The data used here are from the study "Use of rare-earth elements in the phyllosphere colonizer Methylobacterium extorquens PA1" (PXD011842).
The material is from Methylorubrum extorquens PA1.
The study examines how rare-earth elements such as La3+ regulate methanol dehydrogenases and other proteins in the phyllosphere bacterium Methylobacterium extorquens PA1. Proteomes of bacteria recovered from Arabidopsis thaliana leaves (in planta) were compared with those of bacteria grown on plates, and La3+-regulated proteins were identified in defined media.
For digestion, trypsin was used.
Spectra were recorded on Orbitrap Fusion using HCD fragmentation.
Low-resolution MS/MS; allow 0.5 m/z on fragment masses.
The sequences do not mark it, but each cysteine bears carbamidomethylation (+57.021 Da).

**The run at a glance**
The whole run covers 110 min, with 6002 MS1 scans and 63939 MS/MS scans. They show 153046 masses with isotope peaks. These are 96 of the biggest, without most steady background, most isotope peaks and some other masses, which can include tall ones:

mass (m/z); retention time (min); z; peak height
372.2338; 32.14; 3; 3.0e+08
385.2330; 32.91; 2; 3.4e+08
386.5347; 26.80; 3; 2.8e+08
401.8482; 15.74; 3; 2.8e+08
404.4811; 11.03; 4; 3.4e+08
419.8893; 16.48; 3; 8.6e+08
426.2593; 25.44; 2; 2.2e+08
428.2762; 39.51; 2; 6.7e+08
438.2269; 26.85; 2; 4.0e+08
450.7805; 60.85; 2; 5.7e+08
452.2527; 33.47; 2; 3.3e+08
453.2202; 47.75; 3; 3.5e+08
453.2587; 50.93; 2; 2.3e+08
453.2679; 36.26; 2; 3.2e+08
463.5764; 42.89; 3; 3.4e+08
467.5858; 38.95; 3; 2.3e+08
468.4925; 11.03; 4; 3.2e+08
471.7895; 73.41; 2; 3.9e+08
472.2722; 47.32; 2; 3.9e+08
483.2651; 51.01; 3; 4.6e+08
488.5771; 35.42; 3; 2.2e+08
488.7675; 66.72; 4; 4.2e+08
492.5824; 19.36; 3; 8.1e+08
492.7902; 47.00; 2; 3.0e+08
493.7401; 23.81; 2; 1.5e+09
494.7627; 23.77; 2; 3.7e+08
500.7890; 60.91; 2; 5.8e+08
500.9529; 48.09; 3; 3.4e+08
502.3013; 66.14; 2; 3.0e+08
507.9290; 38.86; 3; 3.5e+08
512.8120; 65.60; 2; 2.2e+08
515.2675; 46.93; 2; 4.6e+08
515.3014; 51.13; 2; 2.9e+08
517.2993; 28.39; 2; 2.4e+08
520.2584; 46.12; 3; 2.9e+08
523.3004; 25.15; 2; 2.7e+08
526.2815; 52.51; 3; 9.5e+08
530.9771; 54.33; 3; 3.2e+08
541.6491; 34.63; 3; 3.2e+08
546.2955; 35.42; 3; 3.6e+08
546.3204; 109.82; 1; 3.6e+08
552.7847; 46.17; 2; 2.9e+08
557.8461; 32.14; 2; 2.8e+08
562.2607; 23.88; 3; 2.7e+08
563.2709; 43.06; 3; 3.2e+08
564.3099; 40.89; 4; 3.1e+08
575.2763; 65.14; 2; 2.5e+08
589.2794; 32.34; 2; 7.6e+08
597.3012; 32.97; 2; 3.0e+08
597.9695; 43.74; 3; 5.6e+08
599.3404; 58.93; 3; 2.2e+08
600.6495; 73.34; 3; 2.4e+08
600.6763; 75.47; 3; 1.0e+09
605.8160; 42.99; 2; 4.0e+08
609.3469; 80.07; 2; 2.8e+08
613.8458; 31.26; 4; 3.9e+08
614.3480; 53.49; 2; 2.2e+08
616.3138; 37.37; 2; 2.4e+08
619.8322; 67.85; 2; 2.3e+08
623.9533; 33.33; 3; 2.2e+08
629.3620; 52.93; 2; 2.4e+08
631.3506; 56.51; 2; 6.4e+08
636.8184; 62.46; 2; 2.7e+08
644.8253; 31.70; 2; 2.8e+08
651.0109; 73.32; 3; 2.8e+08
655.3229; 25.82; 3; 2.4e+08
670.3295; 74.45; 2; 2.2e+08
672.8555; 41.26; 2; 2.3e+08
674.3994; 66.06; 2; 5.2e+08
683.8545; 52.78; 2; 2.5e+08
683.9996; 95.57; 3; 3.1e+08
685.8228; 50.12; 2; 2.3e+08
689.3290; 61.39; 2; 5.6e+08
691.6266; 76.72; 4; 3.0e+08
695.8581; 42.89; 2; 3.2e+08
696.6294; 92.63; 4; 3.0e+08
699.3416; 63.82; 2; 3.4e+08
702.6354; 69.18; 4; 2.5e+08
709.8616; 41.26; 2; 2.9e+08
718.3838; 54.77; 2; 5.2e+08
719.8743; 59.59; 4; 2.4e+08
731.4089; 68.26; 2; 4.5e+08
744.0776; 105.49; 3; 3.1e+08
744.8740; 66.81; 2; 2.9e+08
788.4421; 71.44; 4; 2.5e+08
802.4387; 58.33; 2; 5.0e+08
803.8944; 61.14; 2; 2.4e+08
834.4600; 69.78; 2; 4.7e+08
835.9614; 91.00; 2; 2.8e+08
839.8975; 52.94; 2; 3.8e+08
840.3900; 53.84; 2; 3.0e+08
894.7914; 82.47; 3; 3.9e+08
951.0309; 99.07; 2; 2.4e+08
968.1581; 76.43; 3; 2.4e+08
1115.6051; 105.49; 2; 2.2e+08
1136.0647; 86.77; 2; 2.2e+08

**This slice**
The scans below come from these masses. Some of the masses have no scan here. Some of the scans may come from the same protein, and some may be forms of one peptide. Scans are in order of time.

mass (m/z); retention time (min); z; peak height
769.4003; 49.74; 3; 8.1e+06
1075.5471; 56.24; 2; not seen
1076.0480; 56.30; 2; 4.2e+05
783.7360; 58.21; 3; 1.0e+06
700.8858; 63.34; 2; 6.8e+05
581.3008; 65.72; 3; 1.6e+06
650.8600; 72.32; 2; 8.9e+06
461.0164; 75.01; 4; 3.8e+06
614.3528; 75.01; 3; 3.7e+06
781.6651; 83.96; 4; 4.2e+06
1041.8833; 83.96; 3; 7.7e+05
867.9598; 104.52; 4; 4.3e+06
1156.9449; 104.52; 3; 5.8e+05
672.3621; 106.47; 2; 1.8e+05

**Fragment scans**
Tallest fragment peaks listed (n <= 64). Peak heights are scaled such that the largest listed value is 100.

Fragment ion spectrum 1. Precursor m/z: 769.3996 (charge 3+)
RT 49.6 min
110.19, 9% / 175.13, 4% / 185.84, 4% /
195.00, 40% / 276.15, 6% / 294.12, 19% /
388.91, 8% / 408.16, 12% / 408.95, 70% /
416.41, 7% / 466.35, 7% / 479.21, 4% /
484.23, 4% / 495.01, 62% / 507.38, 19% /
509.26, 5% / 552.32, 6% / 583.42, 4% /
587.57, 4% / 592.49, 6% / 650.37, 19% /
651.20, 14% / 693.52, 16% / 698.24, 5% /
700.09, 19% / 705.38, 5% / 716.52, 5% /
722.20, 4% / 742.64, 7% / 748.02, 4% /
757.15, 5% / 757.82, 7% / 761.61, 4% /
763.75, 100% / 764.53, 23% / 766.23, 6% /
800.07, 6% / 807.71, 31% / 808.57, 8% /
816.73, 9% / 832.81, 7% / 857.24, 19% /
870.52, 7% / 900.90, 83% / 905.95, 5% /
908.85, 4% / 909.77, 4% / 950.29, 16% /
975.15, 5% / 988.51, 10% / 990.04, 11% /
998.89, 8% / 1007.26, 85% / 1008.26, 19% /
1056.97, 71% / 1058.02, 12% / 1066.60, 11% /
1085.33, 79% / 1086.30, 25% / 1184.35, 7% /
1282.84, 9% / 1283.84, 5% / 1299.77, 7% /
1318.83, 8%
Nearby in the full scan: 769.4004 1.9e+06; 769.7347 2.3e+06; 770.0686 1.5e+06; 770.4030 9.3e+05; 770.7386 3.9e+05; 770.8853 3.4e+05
Rank 1: HGVNVSVTNVPVDGDAAETLRR 99%
Marked peaks: 110.19 H immonium; 175.13 y1; 195.00 b2; 276.15 b3-H2O; 294.12 b3; 388.91 b8-H2O++; 408.16 b4; 408.95 y7++; 466.35 y8++; 479.21 a5; 495.01 y9++; 507.38 b5; 552.32 y10++; 650.37 y12++; 693.52 b7; 700.09 y13++; 748.02 y14-H2O++; 757.15 y14++; 763.75 precursor-H2O+++; 807.71 y15++; 816.73 b17++ or y7; 857.24 y16++; 900.90 y17++; 950.29 y18++; 988.51 y9; 1007.26 y19++; 1056.97 y20++; 1066.60 b21++; 1085.33 y21++; 1299.77 y12; 1318.83 b13

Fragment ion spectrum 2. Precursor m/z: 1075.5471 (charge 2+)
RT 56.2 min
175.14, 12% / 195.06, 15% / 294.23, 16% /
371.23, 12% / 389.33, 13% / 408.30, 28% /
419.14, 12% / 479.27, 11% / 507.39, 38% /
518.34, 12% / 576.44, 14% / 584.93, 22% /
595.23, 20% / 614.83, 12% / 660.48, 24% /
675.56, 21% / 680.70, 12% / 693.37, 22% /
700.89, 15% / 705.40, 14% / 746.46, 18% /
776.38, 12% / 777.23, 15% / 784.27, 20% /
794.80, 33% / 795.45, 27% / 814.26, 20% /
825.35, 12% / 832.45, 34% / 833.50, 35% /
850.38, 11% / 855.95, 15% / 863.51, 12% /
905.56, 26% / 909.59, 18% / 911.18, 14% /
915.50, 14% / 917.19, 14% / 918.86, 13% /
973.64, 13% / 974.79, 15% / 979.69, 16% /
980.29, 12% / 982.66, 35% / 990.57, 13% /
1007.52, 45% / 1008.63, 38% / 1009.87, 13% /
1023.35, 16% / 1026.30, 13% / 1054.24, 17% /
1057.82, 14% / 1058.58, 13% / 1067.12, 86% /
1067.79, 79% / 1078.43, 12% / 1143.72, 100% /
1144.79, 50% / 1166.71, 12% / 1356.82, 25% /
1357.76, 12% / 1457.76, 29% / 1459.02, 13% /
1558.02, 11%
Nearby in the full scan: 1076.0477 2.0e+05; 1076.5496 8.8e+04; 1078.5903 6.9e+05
Relative to scan 1, this peptide measures about 156.10 Da lighter. The peaks in common include scan 1's b2, b3, b4, b5, b7 and y1. Moved by the same mass: that scan's y9 to 832.45 (y8 here), y12 to 1143.72 (y11 here).
Rank 1: HGVNVSVTNVPVDGDAAETLR 99%
Marked peaks: 175.14 y1; 195.06 b2; 294.23 b3; 389.33 y3; 408.30 b4; 479.27 a5; 507.39 b5; 518.34 y4; 576.44 b6-H2O; 660.48 y6; 675.56 b7-H2O; 693.37 b7; 776.38 b8-H2O; 794.80 b8; 832.45 y8; 990.57 b10-NH3; 1143.72 y11; 1144.79 y11 isotope; 1356.82 y13; 1457.76 y14

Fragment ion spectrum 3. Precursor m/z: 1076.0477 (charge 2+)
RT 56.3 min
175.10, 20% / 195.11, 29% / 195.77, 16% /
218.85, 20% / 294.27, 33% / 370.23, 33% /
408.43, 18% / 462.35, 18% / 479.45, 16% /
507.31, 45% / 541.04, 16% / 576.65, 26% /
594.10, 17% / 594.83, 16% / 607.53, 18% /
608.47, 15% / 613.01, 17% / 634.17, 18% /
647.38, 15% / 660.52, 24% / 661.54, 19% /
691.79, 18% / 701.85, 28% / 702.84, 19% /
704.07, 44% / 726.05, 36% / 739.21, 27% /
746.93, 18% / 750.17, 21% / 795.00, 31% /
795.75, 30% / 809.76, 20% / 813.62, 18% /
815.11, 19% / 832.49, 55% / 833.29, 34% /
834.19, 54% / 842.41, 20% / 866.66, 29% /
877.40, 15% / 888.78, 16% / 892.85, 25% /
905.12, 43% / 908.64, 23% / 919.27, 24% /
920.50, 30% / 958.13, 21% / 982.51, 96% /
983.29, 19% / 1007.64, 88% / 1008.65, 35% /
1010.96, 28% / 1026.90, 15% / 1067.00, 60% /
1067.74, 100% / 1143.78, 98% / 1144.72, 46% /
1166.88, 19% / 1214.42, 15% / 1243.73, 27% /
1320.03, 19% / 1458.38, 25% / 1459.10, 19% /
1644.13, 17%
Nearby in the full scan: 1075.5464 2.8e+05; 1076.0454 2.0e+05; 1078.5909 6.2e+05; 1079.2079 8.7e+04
Rank 1: HGVNVSVTNVPVDGDAAETLR isolated at M+1 90% or HGVNVSVTTIPVDGDAAETLR 10%
More than one sequence is compatible with the scan.
Marked peaks, assuming the first: 175.10 y1; 195.11 b2; 294.27 b3; 479.45 a5; 507.31 b5; 613.01 y12-H2O++; 660.52 y6; 813.62 y16-H2O++; 832.49 y8; 833.29 y8 isotope; 908.64 b9; 1007.64 b10; 1008.65 b10 isotope; 1067.00 precursor-H2O++; 1143.78 y11; 1144.72 y11 isotope

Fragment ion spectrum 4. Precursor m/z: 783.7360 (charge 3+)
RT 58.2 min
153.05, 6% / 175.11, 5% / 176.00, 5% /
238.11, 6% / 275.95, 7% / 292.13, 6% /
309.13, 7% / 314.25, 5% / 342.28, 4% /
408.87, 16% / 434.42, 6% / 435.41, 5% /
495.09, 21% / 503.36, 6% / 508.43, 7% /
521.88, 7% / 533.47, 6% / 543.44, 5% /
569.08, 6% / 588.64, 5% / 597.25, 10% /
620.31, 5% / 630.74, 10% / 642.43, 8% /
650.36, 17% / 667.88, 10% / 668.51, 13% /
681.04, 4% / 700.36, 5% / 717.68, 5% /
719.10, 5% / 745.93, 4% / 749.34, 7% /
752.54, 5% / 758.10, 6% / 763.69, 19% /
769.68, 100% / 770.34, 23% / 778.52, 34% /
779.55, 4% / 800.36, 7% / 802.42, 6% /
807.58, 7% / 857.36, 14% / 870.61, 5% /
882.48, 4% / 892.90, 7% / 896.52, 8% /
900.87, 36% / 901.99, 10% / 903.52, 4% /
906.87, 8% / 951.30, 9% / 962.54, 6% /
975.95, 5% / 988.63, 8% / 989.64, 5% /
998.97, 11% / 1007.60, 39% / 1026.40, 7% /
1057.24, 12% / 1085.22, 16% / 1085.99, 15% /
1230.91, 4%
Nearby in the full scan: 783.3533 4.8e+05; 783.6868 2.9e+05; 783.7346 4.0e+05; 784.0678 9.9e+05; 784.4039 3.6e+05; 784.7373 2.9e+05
Compared with scan 1, the neutral mass is about 43.01 Da heavier. The peaks in common include that scan's y7++, y9, y9++, y12++, y15++, y16++, y17++ and y21++. Moved by the same mass: scan 1's b2 to 238.11.
Rank 1: [Carbamyl]-HGVNVSVTNVPVDGDAAETLRR 85%
Marked peaks: 153.05 a1; 175.11 y1; 238.11 b2; 309.13 a3; 314.25 y2-NH3; 408.87 y7++; 495.09 y9++; 620.31 b6-NH3; 650.36 y12++; 807.58 y15++; 857.36 y16++; 900.87 y17++; 951.30 b9; 988.63 y9; 989.64 y9 isotope; 1085.22 y21++

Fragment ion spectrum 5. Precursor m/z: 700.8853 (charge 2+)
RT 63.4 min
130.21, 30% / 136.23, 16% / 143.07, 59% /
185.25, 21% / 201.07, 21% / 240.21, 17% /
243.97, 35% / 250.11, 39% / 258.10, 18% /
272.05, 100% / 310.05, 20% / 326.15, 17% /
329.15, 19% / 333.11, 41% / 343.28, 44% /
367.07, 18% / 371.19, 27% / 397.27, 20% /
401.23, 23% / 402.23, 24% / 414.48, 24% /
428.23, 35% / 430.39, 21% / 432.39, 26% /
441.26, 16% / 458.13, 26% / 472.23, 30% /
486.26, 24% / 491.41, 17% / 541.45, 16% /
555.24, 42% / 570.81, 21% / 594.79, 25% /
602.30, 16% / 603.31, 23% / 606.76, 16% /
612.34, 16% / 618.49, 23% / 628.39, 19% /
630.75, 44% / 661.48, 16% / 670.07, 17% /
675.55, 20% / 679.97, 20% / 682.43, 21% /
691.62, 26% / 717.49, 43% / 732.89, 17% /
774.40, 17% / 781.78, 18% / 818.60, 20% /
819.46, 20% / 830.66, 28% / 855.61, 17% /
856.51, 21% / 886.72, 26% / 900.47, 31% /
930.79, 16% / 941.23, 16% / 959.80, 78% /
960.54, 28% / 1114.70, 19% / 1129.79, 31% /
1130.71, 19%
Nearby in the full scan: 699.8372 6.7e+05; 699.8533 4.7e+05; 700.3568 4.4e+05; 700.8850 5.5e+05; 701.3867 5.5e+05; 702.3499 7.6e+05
Rank 1: AAEAVEIVSVVGEK 99%
Marked peaks: 130.21 y1-NH3; 143.07 b2; 272.05 b3; 333.11 y3; 343.28 b4; 414.48 a5 or y4-H2O; 432.39 y4; 618.49 y6; 717.49 y7; 830.66 y8; 959.80 y9; 1129.79 y11; 1130.71 y11 isotope

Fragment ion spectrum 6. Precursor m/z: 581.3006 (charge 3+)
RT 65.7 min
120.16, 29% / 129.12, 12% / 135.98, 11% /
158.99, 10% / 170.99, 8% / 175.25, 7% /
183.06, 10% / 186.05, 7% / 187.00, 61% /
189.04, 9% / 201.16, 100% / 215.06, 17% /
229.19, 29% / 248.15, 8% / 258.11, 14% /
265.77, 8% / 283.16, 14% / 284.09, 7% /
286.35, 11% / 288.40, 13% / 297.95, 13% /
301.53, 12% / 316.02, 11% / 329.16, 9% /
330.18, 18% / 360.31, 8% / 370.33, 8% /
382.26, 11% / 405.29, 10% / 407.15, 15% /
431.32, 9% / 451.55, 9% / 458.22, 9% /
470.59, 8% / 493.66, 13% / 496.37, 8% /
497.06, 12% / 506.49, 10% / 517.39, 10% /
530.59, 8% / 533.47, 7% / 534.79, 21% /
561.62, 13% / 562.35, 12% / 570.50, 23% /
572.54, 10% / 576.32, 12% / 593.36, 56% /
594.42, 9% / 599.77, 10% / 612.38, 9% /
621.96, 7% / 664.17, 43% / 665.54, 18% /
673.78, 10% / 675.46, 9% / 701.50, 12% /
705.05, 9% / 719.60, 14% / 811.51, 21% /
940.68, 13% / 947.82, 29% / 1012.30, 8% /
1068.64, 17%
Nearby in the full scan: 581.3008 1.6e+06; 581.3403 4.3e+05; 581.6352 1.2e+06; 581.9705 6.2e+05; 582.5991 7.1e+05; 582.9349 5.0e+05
Rank 1: DLSTSVAGAEFAPHLAR 99%
Marked peaks: 120.16 F immonium; 175.25 y1; 201.16 a2; 229.19 b2; 496.37 y4; 506.49 y9++; 534.79 y10++; 570.50 y11++; 593.36 y5; 594.42 y5 isotope; 705.05 y14-H2O++; 811.51 y7; 940.68 y8; 1068.64 y10

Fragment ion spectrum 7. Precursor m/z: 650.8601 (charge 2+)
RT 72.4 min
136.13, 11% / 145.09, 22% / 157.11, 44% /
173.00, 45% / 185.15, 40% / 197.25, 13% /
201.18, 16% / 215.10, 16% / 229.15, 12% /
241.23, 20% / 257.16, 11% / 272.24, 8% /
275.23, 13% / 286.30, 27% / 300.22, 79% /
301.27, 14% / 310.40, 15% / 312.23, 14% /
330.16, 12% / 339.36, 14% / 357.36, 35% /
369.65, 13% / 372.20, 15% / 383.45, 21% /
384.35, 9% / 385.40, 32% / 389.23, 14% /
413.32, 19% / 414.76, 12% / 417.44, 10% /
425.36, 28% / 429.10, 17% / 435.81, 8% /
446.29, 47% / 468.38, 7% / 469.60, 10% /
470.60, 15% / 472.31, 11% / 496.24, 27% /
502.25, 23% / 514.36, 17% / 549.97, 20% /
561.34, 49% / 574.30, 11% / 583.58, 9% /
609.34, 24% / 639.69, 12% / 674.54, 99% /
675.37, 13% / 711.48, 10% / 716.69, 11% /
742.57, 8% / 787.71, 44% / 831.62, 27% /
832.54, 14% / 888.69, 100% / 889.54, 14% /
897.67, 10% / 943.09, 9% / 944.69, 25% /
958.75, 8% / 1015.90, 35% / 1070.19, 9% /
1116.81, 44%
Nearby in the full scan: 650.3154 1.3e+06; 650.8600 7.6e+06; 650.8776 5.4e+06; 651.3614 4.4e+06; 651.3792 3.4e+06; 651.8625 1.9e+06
Rank 1: LADLTILDAEAR 99%
Marked peaks: 157.11 a2; 185.15 b2; 272.24 a3; 300.22 b3; 385.40 y7-H2O++ or a4; 413.32 b4; 446.29 y4; 514.36 b5; 561.34 y5; 609.34 b6-H2O; 674.54 y6; 675.37 y6 isotope; 888.69 y8; 889.54 y8 isotope; 1116.81 y10

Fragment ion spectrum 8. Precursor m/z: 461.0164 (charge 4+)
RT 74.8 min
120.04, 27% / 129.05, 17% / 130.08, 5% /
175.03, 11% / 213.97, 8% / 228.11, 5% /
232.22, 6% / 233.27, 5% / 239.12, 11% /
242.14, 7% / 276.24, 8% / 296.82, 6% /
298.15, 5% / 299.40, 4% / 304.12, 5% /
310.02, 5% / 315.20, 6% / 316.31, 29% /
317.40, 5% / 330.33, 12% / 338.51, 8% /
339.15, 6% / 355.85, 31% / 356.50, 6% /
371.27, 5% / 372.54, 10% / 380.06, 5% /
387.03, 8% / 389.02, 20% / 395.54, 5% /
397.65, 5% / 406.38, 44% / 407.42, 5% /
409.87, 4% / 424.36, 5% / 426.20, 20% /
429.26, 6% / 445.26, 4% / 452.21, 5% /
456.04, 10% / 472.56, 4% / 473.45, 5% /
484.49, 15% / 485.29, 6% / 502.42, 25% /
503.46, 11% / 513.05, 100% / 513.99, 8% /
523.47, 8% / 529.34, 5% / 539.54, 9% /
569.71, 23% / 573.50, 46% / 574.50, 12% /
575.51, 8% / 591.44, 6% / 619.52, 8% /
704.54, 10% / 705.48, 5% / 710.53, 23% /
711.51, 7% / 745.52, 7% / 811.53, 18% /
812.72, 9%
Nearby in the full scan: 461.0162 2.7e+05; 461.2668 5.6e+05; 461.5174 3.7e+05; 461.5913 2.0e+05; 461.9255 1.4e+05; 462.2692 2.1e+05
Rank 1: LKEWFLGGVTHALLTR 99%
Marked peaks: 120.04 F immonium; 276.24 y2; 355.85 y6++; 406.38 y7++; 456.04 y8++; 484.49 y9++; 502.42 y4; 513.05 y10++; 569.71 y11++; 573.50 y5; 574.50 y5 isotope; 704.54 b5; 705.48 b5 isotope; 710.53 y6; 711.51 y6 isotope; 811.53 y7; 812.72 y7 isotope

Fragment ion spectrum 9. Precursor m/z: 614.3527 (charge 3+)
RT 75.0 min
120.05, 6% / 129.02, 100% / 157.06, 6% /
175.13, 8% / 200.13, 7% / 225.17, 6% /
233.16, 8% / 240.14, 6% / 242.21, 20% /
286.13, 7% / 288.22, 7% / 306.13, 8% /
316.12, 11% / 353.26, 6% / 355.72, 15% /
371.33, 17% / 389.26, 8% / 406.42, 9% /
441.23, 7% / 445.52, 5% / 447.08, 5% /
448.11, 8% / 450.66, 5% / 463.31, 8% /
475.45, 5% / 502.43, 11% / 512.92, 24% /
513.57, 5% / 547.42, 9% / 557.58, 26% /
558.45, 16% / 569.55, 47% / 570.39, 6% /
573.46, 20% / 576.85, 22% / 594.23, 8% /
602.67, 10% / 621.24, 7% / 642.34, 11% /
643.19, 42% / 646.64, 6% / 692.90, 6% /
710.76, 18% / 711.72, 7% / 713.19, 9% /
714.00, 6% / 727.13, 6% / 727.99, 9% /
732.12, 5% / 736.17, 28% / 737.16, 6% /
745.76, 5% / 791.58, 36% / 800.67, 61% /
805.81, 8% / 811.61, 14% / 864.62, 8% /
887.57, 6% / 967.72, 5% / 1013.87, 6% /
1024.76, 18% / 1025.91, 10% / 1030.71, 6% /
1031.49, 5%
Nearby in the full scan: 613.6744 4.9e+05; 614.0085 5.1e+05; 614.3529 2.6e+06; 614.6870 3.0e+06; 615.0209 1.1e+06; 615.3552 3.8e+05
Same neutral mass as scan 8, at another charge and at about the same time. The peaks in common include scan 8's y4, y5, y7, y7++, y10++ and y11++.
Rank 1: LKEWFLGGVTHALLTR 99%
Marked peaks: 120.05 F immonium; 175.13 y1; 225.17 b2-NH3; 242.21 b2; 371.33 b3; 389.26 y3; 406.42 y7++; 475.45 y9-H2O++; 502.43 y4; 512.92 y10++; 557.58 b10-H2O++ or b4; 569.55 y11++; 573.46 y5; 576.85 y15+++; 643.19 y12++; 736.17 y13++; 791.58 y14-H2O++; 800.67 y14++; 811.61 y7; 864.62 y15++; 967.72 y9; 1024.76 y10; 1025.91 y10 isotope; 1030.71 b9

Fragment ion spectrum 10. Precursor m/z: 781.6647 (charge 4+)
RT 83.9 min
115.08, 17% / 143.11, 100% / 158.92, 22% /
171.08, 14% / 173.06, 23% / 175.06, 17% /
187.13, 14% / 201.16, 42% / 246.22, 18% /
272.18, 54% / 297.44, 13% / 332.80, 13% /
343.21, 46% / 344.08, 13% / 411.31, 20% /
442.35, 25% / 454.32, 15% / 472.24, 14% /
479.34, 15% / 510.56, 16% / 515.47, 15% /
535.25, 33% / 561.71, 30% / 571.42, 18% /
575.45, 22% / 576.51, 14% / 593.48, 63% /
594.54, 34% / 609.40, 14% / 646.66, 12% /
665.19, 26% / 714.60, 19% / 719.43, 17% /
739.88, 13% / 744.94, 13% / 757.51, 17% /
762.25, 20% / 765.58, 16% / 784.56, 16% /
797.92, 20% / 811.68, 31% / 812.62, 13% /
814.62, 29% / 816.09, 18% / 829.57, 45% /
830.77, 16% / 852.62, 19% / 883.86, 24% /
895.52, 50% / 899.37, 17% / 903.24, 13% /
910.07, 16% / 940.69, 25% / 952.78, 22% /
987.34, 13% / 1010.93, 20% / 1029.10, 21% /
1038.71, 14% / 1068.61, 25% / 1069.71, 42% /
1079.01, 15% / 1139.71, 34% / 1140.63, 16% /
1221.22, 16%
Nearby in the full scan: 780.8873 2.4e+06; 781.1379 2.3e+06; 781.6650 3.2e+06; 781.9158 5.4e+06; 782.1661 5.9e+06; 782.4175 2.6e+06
Relative to scan 6, this peptide measures about 1381.75 Da heavier. Shared peaks include scan 6's y1, y5, y7, y8 and y10.
Rank 1: AAEAVEIVSVVGEKDLSTSVAGAEFAPHLAR 99%
Marked peaks: 143.11 b2; 175.06 y1; 246.22 y2; 272.18 b3; 297.44 y5++; 332.80 y6++; 343.21 b4; 442.35 b5; 479.34 y4-NH3; 571.42 b6; 575.45 y5-H2O; 593.48 y5; 719.43 y21+++; 757.51 y15++; 765.58 b8-H2O; 811.68 y7; 812.62 y7 isotope; 940.69 y8; 1068.61 y10; 1139.71 y11; 1140.63 y11 isotope

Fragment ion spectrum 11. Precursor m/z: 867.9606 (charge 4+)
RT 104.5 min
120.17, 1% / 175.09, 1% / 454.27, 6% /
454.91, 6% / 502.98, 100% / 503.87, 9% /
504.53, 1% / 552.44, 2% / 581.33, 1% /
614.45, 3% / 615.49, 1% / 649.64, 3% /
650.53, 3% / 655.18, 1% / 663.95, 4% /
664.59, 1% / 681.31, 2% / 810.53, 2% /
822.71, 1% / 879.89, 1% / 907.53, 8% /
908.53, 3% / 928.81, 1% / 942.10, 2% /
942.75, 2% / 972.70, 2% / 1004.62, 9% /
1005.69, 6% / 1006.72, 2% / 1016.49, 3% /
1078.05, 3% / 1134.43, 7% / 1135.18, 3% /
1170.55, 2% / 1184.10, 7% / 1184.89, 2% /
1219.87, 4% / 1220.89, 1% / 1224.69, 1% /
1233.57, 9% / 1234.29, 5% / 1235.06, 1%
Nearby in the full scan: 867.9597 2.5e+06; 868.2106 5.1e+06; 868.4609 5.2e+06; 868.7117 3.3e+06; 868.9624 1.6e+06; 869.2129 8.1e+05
Rank 1: EVDLDRDVIDGVLFGSGRPLLVVPPGGDTFSAR 99%
Marked peaks: 120.17 F immonium; 454.27 y9++; 502.98 y10++; 614.45 b11++; 663.95 b12++; 810.53 y8; 907.53 y9; 908.53 y9 isotope; 942.10 y19++; 1004.62 y10; 1005.69 y10 isotope; 1134.43 b21++; 1184.10 b22++; 1233.57 b23++

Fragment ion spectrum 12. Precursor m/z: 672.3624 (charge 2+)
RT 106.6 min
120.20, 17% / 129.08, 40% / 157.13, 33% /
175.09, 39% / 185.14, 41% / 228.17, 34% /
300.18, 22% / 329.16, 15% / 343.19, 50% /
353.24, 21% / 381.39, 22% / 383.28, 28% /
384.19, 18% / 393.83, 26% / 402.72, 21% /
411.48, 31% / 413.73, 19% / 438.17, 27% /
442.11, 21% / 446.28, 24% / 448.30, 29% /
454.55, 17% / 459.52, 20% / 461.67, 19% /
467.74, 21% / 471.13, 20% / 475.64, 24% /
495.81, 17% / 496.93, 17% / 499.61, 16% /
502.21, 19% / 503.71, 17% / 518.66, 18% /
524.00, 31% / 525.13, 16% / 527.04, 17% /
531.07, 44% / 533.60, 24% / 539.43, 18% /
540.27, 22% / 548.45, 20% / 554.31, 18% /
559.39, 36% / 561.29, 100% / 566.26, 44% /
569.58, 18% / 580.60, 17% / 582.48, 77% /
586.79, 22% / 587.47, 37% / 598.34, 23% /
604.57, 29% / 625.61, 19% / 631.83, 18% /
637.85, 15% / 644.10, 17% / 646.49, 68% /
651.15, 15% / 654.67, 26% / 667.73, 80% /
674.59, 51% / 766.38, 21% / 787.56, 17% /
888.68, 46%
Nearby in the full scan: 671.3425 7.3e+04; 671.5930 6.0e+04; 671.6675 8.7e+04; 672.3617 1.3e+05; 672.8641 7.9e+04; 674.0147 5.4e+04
Compared with scan 7, the neutral mass is about 43.00 Da heavier. Recurring here: that scan's y4, y5 and y8. Moved by the same mass: that scan's b2 to 228.17, b3 to 343.19.
Rank 1: [Carbamyl]-LADLTILDAEAR 70%
Marked peaks: 129.08 a1; 157.13 b1; 175.09 y1; 228.17 b2; 343.19 b3; 438.17 b4-H2O; 446.28 y4; 561.29 y5; 787.56 y7; 888.68 y8

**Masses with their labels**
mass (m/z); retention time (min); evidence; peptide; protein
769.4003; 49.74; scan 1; HGVNVSVTNVPVDGDAAETLRR; Universal stress protein (A0AAX3WDP9)
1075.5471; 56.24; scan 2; HGVNVSVTNVPVDGDAAETLR; Universal stress protein (A0AAX3WDP9)
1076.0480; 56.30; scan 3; HGVNVSVTNVPVDGDAAETLR isolated at M+1; Universal stress protein (A0AAX3WDP9)
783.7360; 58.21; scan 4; [Carbamyl]-HGVNVSVTNVPVDGDAAETLRR; Universal stress protein (A0AAX3WDP9)
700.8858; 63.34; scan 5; AAEAVEIVSVVGEK; Universal stress protein (A0AAX3WDP9)
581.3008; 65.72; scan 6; DLSTSVAGAEFAPHLAR; Universal stress protein (A0AAX3WDP9)
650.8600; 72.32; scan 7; LADLTILDAEAR; Universal stress protein (A0AAX3WDP9)
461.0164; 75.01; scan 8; LKEWFLGGVTHALLTR; Universal stress protein (A0AAX3WDP9)
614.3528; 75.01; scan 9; LKEWFLGGVTHALLTR; Universal stress protein (A0AAX3WDP9)
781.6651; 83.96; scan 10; AAEAVEIVSVVGEKDLSTSVAGAEFAPHLAR; Universal stress protein (A0AAX3WDP9)
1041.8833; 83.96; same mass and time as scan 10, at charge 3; AAEAVEIVSVVGEKDLSTSVAGAEFAPHLAR; Universal stress protein (A0AAX3WDP9)
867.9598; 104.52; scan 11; EVDLDRDVIDGVLFGSGRPLLVVPPGGDTFSAR; Universal stress protein (A0AAX3WDP9)
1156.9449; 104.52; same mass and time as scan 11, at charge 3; EVDLDRDVIDGVLFGSGRPLLVVPPGGDTFSAR; Universal stress protein (A0AAX3WDP9)
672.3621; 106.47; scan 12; [Carbamyl]-LADLTILDAEAR (uncertain); Universal stress protein (A0AAX3WDP9), if the peptide is right

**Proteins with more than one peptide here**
- Scans 1, 2, 3, 4, 5, 6, 7, 8, 9, 10 and 11: 8 peptides of Universal stress protein (KEC54_19260, A0AAX3WDP9, Methylorubrum extorquens). These scans cover residues 121-165, 190-242 and 262-277 of its 286 residues. Scan 12 may belong here too.